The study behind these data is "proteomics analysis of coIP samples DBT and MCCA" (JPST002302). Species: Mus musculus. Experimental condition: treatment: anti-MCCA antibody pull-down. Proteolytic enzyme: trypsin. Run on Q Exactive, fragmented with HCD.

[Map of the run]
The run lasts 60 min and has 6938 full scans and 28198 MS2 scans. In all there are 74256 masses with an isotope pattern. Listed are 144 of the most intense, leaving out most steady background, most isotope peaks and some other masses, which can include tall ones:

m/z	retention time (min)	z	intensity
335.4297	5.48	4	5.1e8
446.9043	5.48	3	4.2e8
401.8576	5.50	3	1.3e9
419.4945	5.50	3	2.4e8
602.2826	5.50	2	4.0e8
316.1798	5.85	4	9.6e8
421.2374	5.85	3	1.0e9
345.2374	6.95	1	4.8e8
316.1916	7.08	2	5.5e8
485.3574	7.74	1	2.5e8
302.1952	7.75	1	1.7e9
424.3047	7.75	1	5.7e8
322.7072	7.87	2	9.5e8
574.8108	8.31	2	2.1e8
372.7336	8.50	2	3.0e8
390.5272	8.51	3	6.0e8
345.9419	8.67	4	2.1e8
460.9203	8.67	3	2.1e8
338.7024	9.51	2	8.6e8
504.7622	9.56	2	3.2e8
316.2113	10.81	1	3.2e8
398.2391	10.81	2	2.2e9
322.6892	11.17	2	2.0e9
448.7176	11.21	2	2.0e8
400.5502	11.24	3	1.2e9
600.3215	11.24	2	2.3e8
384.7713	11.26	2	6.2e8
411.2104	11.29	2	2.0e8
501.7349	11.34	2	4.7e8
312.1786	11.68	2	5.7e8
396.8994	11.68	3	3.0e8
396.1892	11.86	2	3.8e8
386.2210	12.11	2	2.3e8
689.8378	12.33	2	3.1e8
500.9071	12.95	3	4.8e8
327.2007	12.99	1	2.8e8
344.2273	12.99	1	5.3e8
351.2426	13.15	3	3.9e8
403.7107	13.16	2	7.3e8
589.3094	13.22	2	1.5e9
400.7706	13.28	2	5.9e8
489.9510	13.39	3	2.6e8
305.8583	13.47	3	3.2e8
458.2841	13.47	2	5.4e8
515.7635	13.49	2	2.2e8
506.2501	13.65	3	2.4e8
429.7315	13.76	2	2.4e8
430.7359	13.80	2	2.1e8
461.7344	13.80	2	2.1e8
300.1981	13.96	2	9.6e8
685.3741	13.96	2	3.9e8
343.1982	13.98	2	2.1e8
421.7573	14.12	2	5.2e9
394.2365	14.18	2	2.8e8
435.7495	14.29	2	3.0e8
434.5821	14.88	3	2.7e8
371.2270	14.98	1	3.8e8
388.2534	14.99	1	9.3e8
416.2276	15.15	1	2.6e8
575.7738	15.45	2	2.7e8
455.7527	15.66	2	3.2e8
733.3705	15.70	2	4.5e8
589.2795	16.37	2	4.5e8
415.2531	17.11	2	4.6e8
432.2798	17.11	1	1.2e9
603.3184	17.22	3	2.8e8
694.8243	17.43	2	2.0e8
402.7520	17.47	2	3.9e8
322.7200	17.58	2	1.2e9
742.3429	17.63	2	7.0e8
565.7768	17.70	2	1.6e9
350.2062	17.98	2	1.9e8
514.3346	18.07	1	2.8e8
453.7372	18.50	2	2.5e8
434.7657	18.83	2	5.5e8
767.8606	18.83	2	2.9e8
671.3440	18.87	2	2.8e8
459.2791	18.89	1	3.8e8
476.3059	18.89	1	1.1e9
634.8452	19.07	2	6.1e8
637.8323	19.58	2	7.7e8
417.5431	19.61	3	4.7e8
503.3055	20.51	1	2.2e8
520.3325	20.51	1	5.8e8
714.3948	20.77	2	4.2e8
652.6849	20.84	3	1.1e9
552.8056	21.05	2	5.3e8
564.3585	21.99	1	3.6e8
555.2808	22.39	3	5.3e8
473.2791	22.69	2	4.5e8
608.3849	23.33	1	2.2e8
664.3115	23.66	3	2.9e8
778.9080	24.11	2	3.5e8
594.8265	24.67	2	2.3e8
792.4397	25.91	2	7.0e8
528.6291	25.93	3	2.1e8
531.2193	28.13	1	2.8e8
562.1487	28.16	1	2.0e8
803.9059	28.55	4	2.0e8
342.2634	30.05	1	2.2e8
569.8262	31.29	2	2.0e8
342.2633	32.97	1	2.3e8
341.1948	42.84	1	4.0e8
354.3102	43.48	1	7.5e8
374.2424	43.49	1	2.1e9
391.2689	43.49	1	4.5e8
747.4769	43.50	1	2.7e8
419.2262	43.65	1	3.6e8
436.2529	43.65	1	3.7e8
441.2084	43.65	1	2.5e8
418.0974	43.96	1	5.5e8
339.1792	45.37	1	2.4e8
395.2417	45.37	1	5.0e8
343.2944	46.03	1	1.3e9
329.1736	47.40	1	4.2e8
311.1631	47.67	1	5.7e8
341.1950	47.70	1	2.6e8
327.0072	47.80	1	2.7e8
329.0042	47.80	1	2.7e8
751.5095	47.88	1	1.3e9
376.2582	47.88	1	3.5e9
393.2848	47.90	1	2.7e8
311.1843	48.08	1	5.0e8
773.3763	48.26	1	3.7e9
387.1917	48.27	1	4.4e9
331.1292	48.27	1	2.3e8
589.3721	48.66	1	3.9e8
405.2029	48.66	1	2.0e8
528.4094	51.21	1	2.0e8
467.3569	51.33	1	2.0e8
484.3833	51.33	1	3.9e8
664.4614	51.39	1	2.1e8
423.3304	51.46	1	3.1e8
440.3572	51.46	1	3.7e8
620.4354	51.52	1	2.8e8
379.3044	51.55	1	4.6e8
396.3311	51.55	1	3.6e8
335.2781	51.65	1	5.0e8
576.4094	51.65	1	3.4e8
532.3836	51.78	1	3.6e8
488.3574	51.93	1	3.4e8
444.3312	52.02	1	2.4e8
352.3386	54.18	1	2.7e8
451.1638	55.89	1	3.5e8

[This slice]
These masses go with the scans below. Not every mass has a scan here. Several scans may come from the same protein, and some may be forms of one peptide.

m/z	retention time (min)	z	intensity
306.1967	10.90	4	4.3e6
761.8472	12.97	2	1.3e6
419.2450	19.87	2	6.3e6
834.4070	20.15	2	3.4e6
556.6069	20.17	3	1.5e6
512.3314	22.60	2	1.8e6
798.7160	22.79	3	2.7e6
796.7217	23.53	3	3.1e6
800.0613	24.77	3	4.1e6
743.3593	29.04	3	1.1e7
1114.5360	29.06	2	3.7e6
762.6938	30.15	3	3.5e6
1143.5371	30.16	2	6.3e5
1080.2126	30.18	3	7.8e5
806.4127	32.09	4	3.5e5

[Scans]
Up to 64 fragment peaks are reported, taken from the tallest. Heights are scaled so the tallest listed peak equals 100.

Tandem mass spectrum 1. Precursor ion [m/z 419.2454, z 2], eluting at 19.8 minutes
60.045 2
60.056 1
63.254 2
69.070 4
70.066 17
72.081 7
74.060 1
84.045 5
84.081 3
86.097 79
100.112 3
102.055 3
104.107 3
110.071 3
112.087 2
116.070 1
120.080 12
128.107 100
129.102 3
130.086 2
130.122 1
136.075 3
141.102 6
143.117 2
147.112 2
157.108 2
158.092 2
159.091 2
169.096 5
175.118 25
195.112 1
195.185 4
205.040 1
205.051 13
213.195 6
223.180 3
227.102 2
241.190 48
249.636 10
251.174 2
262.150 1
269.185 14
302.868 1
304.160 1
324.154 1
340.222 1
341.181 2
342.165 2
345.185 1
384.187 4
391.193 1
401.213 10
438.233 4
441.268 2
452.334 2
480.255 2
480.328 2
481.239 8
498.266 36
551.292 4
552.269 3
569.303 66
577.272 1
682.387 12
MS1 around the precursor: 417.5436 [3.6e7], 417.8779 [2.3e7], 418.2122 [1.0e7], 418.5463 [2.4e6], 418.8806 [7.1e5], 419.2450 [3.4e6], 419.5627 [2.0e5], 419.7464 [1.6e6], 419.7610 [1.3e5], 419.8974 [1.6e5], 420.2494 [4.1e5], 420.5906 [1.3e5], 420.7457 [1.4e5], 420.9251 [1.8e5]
Ions assigned: 175.118 y1 +R, 304.160 y2 +E, 401.213 y3 +P, 498.266 y4 +P, 249.636 y4++, 569.303 y5 +A, 682.387 y6 +I, 269.185 b2 +(+42.01)-II, 340.222 b3 +A, 157.108 y1-H2O, 158.092 y1-NH3, 384.187 y3-NH3, 480.255 y4-H2O, 481.239 y4-NH3, 551.292 y5-H2O, 251.174 b2-H2O, 128.107 a1, 241.190 a2, 141.102 internal AP-CO, 169.096 internal AP, 195.112 internal PP, 227.102 internal PE, 324.154 internal PPE, 70.066 Imm-P, 84.045 Imm-E-H2O, 86.097 Imm-L/I, 102.055 Imm-E, 112.087 Imm-R-NH3
Hits:
* (+42.01)-IIAPPER, 85%
* another sequence or form, 15%
Source protein: Actin, alpha cardiac muscle 1 (Actc1, P68033) (or a close relative)

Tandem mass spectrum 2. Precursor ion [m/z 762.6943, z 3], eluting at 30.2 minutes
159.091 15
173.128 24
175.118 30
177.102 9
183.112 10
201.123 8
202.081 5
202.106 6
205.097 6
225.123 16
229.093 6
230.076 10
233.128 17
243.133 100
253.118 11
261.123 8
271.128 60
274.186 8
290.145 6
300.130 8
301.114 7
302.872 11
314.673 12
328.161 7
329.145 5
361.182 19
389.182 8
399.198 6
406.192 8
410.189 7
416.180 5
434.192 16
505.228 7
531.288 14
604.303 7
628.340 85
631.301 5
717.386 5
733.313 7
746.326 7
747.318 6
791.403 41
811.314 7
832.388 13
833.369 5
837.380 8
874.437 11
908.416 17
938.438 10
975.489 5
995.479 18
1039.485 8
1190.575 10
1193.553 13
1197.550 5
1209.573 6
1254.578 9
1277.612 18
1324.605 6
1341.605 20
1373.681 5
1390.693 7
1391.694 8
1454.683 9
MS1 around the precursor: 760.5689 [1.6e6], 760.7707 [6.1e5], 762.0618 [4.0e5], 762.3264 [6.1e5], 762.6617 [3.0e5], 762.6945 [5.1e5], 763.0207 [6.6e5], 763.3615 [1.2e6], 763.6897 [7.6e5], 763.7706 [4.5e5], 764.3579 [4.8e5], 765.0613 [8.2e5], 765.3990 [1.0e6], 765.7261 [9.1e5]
Ions assigned: 175.118 y1 +R, 290.145 y2 +D, 361.182 y3 +A, 531.288 y5 +GI, 628.340 y6 +P, 314.673 y6++, 791.403 y7 +Y, 938.438 y8 +M(+15.99), 1039.485 y9 +T, 1197.550 y11 +GT, 1254.578 y12 +G, 1341.605 y13 +S, 1454.683 y14 +L, 271.128 b2 +(+42.01)-DL, 434.192 b3 +Y, 505.228 b4 +A, 733.313 b6 +NN, 832.388 b7 +V, 874.437 y8-CH4SO, 975.489 y9-CH4SO, 1190.575 y12-CH4SO, 1277.612 y13-CH4SO, 1390.693 y14-CH4SO, 253.118 b2-H2O, 416.180 b3-H2O, 243.133 a2, 406.192 a3, 173.128 internal LS-CO, 183.112 internal LS-H2O, 201.123 internal LS, 202.081 internal SGG, 229.093 internal NN, 233.128 internal YP-CO, 261.123 internal YP, 300.130 internal ANN, 328.161 internal NNV, 399.198 internal ANNV, 1391.694 y14-CH4SO 13C
Hits:
* (+42.01)-DLYANNVLSGGTTM(+15.99)YPGIADR, 85%
* another sequence or form, 15%
Source protein: Actin, alpha cardiac muscle 1 (Actc1, P68033) (or a close relative)

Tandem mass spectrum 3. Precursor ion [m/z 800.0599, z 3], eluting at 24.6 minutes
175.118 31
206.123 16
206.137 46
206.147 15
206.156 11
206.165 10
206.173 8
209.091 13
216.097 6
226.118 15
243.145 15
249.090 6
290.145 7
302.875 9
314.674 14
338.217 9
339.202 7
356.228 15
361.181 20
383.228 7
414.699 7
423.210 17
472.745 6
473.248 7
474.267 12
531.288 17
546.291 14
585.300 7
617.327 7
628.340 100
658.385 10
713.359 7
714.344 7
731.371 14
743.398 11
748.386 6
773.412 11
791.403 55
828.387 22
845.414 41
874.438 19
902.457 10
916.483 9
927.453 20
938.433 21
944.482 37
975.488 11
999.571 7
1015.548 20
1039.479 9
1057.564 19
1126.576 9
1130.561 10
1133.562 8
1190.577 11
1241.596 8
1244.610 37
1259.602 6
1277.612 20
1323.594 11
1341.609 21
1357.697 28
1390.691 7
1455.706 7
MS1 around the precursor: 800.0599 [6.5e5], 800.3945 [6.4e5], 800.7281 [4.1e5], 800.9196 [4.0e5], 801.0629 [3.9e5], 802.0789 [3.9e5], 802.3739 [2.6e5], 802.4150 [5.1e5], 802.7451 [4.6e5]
Against scan 2, this peptide measures about 112.10 Da heavier. Recurring here: that scan's y3, y5, y6, y6++, y7, y8, y9 and y13. Shifted by that mass: scan 2's b2 to 383.228 (b3 here), b3 to 546.291 (b4 here), b4 to 617.327 (b5 here), b6 to 845.414 (b7 here), b7 to 944.482 (b8 here).
Ions assigned: 175.118 y1 +R, 290.145 y2 +D, 361.181 y3 +A, 474.267 y4 +I, 531.288 y5 +G, 628.340 y6 +P, 314.674 y6++, 791.403 y7 +Y, 938.433 y8 +M(+15.99), 1039.479 y9 +T, 1341.609 y13, 383.228 b3 +(+26.02)-KDL, 546.291 b4 +Y, 617.327 b5 +A, 731.371 b6 +N, 845.414 b7 +N, 423.210 b7++, 944.482 b8 +V, 472.745 b8++, 1057.564 b9 +L, 874.438 y8-CH4SO, 975.488 y9-CH4SO, 1133.562 y11-CH4SO, 1190.577 y12-CH4SO, 1277.612 y13-CH4SO, 1323.594 y13-H2O, 1390.691 y14-CH4SO, 713.359 b6-H2O, 714.344 b6-NH3, 828.387 b7-NH3, 414.699 b7-NH3++, 927.453 b8-NH3, 916.483 a8, 216.097 internal GGT, 249.090 internal TM(+15.99), 339.202 internal PGIA, 473.248 b8++ 13C
Hits:
* (+26.02)-KDLYANNVLSGGTTM(+15.99)YPGIADR, 80%
* another sequence or form, 20%
Source protein: Actin, alpha cardiac muscle 1 (Actc1, P68033) (or a close relative), if the peptide is right

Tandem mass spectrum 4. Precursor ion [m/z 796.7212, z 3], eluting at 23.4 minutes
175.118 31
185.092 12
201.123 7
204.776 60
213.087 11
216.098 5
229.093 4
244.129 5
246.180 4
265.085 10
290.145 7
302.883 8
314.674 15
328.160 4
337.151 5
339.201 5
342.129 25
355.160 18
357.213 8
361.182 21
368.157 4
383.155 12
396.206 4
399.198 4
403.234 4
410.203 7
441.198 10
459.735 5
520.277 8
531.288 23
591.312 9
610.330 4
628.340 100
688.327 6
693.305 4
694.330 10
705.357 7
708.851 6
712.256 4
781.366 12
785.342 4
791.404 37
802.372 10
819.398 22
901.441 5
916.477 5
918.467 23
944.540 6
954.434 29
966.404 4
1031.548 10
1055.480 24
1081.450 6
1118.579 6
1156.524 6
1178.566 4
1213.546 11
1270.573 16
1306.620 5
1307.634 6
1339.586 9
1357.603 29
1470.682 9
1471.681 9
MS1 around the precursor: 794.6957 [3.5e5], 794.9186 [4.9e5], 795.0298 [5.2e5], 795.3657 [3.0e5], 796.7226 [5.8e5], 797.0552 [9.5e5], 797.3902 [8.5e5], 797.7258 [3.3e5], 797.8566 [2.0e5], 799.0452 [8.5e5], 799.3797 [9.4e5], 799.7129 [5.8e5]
Relative to scan 2, this peptide measures about 102.08 Da heavier. Recurring here: that scan's y1, y2, y3, y5, y6, y6++ and y7.
Ions assigned: 175.118 y1 +R, 290.145 y2 +D, 361.182 y3 +A, 531.288 y5 +GI, 628.340 y6 +P, 314.674 y6++, 791.404 y7 +Y, 396.206 y7++, 954.434 y8 +M(+31.99), 1055.480 y9 +T, 1156.524 y10 +T, 1213.546 y11 +G, 1270.573 y12 +G, 1357.603 y13 +S, 1470.682 y14 +L, 244.129 b2 +KD, 357.213 b3 +L, 520.277 b4 +Y, 591.312 b5 +A, 705.357 b6 +N, 819.398 b7 +N, 410.203 b7++, 918.467 b8 +V, 459.735 b8++, 1031.548 b9 +L, 1118.579 b10 +S, 610.330 y6-H2O, 1339.586 y13-H2O, 339.201 b3-H2O, 688.327 b6-NH3, 802.372 b7-NH3, 901.441 b8-NH3, 708.851 b14-H2O++, 201.123 internal LS, 216.098 internal GGT, 229.093 internal NN, 265.085 internal TM(+31.99), 328.160 internal NNV, 399.198 internal ANNV, 1471.681 y14 13C
Hits:
* KDLYANNVLSGGTTM(+31.99)YPGIADR, 90%
Source protein: Actin, alpha cardiac muscle 1 (Actc1, P68033) (or a close relative)

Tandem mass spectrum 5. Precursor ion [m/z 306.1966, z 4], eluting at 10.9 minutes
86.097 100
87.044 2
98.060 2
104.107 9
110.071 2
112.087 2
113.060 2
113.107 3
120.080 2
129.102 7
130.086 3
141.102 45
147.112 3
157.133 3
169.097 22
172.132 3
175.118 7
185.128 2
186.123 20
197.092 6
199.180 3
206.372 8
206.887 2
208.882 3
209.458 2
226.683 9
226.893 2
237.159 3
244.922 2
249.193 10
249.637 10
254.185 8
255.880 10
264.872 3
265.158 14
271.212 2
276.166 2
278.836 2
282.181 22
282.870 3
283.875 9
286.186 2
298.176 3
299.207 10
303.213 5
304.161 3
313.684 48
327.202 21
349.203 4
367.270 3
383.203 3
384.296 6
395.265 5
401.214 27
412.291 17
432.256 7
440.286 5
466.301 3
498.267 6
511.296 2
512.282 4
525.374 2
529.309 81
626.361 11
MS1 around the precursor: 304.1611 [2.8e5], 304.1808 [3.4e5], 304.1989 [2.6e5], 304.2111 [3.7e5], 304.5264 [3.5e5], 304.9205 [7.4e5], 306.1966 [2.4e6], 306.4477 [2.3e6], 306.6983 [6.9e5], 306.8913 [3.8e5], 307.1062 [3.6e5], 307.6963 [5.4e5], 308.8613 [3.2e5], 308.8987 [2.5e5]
Ions assigned: 147.112 y1 +K, 303.213 y2 +R, 432.256 y3 +E, 529.309 y4 +P, 265.158 y4++, 626.361 y5 +P, 313.684 y5++, 209.458 y5+++, 349.203 y6++ +A, 299.207 b2 +IK(+57.02), 412.291 b3 +I, 525.374 b4 +I, 129.102 y1-H2O, 130.086 y1-NH3, 286.186 y2-NH3, 511.296 y4-H2O, 512.282 y4-NH3, 282.181 b2-NH3, 141.102 b2-H2O++, 395.265 b3-NH3, 254.185 b4-H2O++, 271.212 a2, 384.296 a3, 157.133 internal IA-CO, 169.097 internal AP, 185.128 internal IA, 383.203 internal PER, 86.097 Imm-L/I, 112.087 Imm-R-NH3
Hits:
* IK(+57.02)IIAPPERK, 70%
* another sequence or form, 30%
Source protein: Actin, alpha cardiac muscle 1 (Actc1, P68033) (or a close relative), if the peptide is right

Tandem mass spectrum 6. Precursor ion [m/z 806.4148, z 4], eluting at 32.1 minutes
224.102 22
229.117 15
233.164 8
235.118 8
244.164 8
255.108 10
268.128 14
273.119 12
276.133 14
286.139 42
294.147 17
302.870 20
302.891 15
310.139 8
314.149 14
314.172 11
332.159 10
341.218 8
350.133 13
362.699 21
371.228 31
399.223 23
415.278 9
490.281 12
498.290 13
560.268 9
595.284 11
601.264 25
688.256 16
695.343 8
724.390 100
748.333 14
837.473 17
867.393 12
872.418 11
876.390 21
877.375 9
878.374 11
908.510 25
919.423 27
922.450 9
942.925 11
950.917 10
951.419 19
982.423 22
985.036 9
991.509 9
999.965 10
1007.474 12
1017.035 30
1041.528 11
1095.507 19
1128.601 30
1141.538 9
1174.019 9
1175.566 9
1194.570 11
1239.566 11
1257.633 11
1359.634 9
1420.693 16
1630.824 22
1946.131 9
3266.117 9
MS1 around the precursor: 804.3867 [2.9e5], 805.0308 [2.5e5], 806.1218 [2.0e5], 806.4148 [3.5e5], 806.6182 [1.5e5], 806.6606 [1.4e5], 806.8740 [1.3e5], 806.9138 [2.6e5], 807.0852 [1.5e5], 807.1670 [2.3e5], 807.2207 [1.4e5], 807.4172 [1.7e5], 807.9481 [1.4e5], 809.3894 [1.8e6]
Ions assigned: 490.281 y4, 314.172 y5++ +H, 724.390 y6 +P, 362.699 y6++, 837.473 y7 +L, 908.510 y8 +A, 1128.601 y10 +GY, 1257.633 y11 +E, 1420.693 y12 +Y, 1630.824 y14 +PI, 1041.528 y18++, 229.117 b2 +(+26.02)-TT, 286.139 b3 +G, 399.223 b4 +I, 498.290 b5 +V, 268.128 b3-H2O, 371.228 a4, 350.133 internal YEG, 560.268 internal PIYEG
Hits:
* (+26.02)-TTGIVLDSGDGVTHNVPIYEGYALPHAIMR, 40%
* another sequence or form, 60%
Source protein: Actin, alpha cardiac muscle 1 (Actc1, P68033) (or a close relative), if the peptide is right

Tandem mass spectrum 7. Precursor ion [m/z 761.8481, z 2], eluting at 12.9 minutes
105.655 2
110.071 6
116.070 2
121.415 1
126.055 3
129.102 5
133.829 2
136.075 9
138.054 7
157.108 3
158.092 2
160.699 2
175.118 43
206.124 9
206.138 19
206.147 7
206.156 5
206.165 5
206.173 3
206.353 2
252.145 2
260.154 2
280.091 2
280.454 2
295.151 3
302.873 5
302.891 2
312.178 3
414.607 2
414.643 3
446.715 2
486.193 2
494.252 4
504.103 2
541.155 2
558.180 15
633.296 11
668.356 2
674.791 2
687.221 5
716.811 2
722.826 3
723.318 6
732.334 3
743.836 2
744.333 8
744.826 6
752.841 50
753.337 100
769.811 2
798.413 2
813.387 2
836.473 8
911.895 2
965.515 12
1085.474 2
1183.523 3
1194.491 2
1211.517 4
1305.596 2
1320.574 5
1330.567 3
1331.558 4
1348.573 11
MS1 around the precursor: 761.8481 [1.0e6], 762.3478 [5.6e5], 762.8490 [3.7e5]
Ions assigned: 175.118 y1 +R, 312.178 y2 +H, 836.473 y8, 965.515 y9 +E, 280.091 b2 +QE(+21.98), 558.180 b4 +YD, 687.221 b5 +E, 1211.517 b11, 1348.573 b12 +H, 674.791 b12++, 157.108 y1-H2O, 158.092 y1-NH3, 295.151 y2-NH3, 541.155 b4-NH3, 1194.491 b11-NH3, 1330.567 b12-H2O, 1331.558 b12-NH3, 1183.523 a11, 1320.574 a12, 752.841 precursor-H2O++, 753.337 precursor-NH3++, 110.071 Imm-H, 136.075 Imm-Y
Hits:
* QEYDEAGPSIVHR with a sodium ion in place of a proton (+21.982 Da); the site is not settled, 30%
* another sequence or form, 70%
Source protein: Actin, alpha cardiac muscle 1 (Actc1, P68033) (or a close relative), if the peptide is right

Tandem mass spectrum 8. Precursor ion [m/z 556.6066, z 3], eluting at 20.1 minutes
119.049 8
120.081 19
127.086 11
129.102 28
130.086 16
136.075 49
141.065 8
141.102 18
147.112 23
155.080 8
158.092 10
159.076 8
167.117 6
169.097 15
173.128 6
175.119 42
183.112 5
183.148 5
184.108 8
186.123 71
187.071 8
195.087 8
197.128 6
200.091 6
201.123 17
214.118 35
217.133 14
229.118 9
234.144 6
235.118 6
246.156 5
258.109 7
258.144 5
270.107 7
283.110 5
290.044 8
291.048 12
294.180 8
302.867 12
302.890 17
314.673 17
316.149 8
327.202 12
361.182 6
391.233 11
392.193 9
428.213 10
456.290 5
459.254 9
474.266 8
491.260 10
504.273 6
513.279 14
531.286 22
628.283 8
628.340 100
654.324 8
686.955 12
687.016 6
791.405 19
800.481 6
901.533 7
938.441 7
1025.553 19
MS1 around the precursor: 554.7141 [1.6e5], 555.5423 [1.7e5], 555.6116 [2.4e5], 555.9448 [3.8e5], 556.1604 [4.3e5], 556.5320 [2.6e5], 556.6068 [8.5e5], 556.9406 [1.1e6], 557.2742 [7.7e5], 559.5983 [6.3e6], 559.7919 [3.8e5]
Against scan 2, the neutral mass is about 618.26 Da lighter. The peaks in common include scan 2's y1, y3, y5, y6, y6++, y7 and y8. Shifted by that mass: that scan's b7 to 214.118 (b2 here).
Ions assigned: 175.119 y1 +R, 361.182 y3 +AD, 474.266 y4 +I, 531.286 y5 +G, 628.340 y6 +P, 314.673 y6++, 791.405 y7 +Y, 938.441 y8 +M(+15.99), 214.118 b2 +NV, 327.202 b3 +L, 158.092 y1-NH3, 513.279 y5-H2O, 186.123 a2, 127.086 internal PG-CO, 141.065 internal GT-H2O, 155.080 internal PG, 159.076 internal GT, 173.128 internal LS-CO, 183.112 internal LS-H2O, 187.071 internal AD, 201.123 internal LS, 258.144 internal LSG, 136.075 Imm-Y
Hits:
* NVLSGGTTM(+15.99)YPGIADR, 99%
Source protein: Actin, alpha cardiac muscle 1 (Actc1, P68033) (or a close relative)

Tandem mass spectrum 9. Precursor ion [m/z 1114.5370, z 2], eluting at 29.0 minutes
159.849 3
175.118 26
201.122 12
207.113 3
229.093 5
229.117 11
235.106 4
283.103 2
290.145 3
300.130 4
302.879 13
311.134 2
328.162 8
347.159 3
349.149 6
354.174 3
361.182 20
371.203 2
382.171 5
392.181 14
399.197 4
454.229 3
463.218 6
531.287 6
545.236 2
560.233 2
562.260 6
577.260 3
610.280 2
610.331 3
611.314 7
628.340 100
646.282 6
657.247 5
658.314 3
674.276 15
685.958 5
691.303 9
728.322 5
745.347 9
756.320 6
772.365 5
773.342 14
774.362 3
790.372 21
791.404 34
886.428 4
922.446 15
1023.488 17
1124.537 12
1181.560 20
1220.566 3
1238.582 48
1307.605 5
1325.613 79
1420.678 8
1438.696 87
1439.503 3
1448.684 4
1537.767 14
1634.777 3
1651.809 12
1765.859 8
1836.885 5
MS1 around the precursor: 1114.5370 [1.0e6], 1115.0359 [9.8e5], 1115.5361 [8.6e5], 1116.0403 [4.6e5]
Relative to scan 2, this peptide measures about 58.00 Da lighter. Recurring here: that scan's y1, y2, y3, y5, y6 and y7.
Ions assigned: 175.118 y1 +R, 290.145 y2 +D, 361.182 y3 +A, 531.287 y5 +GI, 628.340 y6 +P, 791.404 y7 +Y, 922.446 y8 +M, 1023.488 y9 +T, 1124.537 y10 +T, 1181.560 y11 +G, 1238.582 y12 +G, 1325.613 y13 +S, 1438.696 y14 +L, 1537.767 y15 +V, 1651.809 y16 +N, 1765.859 y17 +N, 1836.885 y18 +A, 229.117 b2 +DL, 392.181 b3 +Y, 463.218 b4 +A, 577.260 b5 +N, 691.303 b6 +N, 790.372 b7 +V, 610.331 y6-H2O, 611.314 y6-NH3, 1220.566 y12-H2O, 1307.605 y13-H2O, 1420.678 y14-H2O, 1634.777 y16-NH3, 560.233 b5-NH3, 674.276 b6-NH3, 772.365 b7-H2O, 773.342 b7-NH3, 886.428 b8-NH3, 201.122 a2, 207.113 internal YA-CO, 229.093 internal NN, 235.106 internal YA, 300.130 internal ANN, 328.162 internal NNV, 349.149 internal YAN, 399.197 internal ANNV, 454.229 internal PGIAD
Hits:
* DLYANNVLSGGTTMYPGIADR, 99%
Source protein: Actin, alpha cardiac muscle 1 (Actc1, P68033) (or a close relative)

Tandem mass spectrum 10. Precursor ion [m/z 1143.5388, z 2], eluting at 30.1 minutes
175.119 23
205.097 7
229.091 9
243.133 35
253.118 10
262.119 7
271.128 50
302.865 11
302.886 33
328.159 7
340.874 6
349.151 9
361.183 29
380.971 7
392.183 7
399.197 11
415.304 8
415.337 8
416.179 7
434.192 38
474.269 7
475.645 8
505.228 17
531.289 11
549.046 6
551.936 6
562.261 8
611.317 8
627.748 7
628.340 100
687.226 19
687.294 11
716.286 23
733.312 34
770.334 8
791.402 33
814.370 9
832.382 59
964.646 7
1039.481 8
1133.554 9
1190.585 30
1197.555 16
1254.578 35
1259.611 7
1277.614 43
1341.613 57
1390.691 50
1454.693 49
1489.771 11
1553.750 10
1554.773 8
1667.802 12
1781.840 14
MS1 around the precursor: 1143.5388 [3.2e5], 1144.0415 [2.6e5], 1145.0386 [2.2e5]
The same neutral mass as scan 2, in a different charge state and at about the same time. Recurring here: that scan's y5, y6, y7, y9, y11, y12, y13 and y14.
Ions assigned: 175.119 y1 +R, 361.183 y3 +AD, 474.269 y4 +I, 531.289 y5 +G, 628.340 y6 +P, 791.402 y7 +Y, 1039.481 y9 +TM(+15.99), 1197.555 y11 +GT, 1254.578 y12 +G, 1341.613 y13 +S, 1454.693 y14 +L, 1553.750 y15 +V, 1667.802 y16 +N, 1781.840 y17 +N, 271.128 b2 +(+42.01)-DL, 434.192 b3 +Y, 505.228 b4 +A, 733.312 b6 +NN, 832.382 b7 +V, 611.317 y6-NH3, 562.261 y10-NH3++, 1133.554 y11-CH4SO, 1190.585 y12-CH4SO, 1277.614 y13-CH4SO, 1390.691 y14-CH4SO, 1489.771 y15-CH4SO, 253.118 b2-H2O, 416.179 b3-H2O, 716.286 b6-NH3, 814.370 b7-H2O, 243.133 a2, 229.091 internal NN, 328.159 internal NNV, 349.151 internal YAN, 399.197 internal ANNV
Hits:
* (+42.01)-DLYANNVLSGGTTM(+15.99)YPGIADR, 75%
* another sequence or form, 25%
Source protein: Actin, alpha cardiac muscle 1 (Actc1, P68033) (or a close relative), if the peptide is right

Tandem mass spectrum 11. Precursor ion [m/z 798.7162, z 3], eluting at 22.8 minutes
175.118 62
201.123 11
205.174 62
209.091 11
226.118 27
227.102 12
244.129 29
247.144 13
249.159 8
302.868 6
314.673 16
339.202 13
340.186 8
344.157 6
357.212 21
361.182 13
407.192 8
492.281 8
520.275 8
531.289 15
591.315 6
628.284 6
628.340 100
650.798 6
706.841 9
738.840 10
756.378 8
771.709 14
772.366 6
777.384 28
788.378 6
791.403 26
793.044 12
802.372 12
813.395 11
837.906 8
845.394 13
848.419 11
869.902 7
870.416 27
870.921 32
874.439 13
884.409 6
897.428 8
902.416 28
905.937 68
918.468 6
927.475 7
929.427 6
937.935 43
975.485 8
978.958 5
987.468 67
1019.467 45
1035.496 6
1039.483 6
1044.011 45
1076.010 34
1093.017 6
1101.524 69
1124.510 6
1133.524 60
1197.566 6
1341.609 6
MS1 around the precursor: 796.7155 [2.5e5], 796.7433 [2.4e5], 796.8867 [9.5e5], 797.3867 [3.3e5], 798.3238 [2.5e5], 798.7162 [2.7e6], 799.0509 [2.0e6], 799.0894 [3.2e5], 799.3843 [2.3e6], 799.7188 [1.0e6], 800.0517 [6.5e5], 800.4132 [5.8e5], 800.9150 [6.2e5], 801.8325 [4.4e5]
Ions assigned: no ion series assigned
Hits: no confident match

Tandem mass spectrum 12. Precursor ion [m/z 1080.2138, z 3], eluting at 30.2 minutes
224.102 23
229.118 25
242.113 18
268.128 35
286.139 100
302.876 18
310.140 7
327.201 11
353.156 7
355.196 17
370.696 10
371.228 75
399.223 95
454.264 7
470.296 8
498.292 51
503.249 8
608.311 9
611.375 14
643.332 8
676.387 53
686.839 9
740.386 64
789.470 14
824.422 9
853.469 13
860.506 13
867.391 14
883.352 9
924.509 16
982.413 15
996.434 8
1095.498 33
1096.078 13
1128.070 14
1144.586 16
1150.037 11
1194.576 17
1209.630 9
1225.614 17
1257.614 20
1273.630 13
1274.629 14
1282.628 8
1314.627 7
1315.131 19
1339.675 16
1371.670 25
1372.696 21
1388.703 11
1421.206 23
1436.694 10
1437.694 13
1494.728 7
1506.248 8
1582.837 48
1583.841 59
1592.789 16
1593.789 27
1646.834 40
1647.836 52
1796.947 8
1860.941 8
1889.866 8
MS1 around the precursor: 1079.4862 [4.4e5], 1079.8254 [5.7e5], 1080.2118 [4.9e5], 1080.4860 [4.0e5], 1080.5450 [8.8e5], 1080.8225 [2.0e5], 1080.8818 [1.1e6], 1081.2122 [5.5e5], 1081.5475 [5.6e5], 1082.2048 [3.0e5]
Ions assigned: 643.332 y5, 740.386 y6 +P, 370.696 y6++, 853.469 y7 +L, 924.509 y8 +A, 1144.586 y10 +GY, 1273.630 y11 +E, 1436.694 y12 +Y, 1646.834 y14 +PI, 1314.627 y24++, 229.118 b2 +(+26.02)-TT, 286.139 b3 +G, 399.223 b4 +I, 498.292 b5 +V, 611.375 b6 +L, 1592.789 b16, 676.387 y6-CH4SO, 789.470 y7-CH4SO, 860.506 y8-CH4SO, 1209.630 y11-CH4SO, 1372.696 y12-CH4SO, 1582.837 y14-CH4SO, 1282.628 y24-CH4SO++, 268.128 b3-H2O, 371.228 a4, 470.296 a5, 353.156 internal THN, 503.249 internal PIYE, 1274.629 y11 13C, 1315.131 y24++ 13C, 1437.694 y12 13C, 1583.841 y14-CH4SO 13C, 1593.789 b16 13C, 1647.836 y14 13C
Hits:
* (+26.02)-TTGIVLDSGDGVTHNVPIYEGYALPHAIM(+15.99)R, 40%
* another sequence or form, 60%
Source protein: Actin, alpha cardiac muscle 1 (Actc1, P68033) (or a close relative), if the peptide is right

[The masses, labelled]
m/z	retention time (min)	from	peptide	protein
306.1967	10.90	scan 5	IK(+57.02)IIAPPERK (uncertain)	Actc1 (or a close relative), if the peptide is right
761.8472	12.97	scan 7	QEYDEAGPSIVHR with a sodium ion in place of a proton (+21.982 Da) (unlocalised) (only a guess)	Actc1 (or a close relative), if the peptide is right
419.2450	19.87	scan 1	(+42.01)-IIAPPER	Actc1 (or a close relative)
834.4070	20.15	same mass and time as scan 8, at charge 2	NVLSGGTTM(+15.99)YPGIADR	Actc1 (or a close relative)
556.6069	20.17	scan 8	NVLSGGTTM(+15.99)YPGIADR	Actc1 (or a close relative)
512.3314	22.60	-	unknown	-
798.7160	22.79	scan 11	unknown	-
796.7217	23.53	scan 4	KDLYANNVLSGGTTM(+31.99)YPGIADR	Actc1 (or a close relative)
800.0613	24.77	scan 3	(+26.02)-KDLYANNVLSGGTTM(+15.99)YPGIADR (uncertain)	Actc1 (or a close relative), if the peptide is right
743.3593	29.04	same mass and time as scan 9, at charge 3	DLYANNVLSGGTTMYPGIADR	Actc1 (or a close relative)
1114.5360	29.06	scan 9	DLYANNVLSGGTTMYPGIADR	Actc1 (or a close relative)
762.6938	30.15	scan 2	(+42.01)-DLYANNVLSGGTTM(+15.99)YPGIADR	Actc1 (or a close relative)
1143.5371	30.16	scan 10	(+42.01)-DLYANNVLSGGTTM(+15.99)YPGIADR (uncertain)	Actc1 (or a close relative), if the peptide is right
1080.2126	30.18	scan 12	(+26.02)-TTGIVLDSGDGVTHNVPIYEGYALPHAIM(+15.99)R (only a guess)	Actc1 (or a close relative), if the peptide is right
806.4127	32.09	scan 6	(+26.02)-TTGIVLDSGDGVTHNVPIYEGYALPHAIMR (only a guess)	Actc1 (or a close relative), if the peptide is right

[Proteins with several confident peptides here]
- Scans 1, 2, 4, 8 and 9: 4 peptides of Actin, alpha cardiac muscle 1 (Actc1, P68033). These scans cover residues 293-314 and 331-337 of its 377 residues. Each could also come from a close relative. Scans 3, 5, 6, 7, 10 and 12 may belong here too.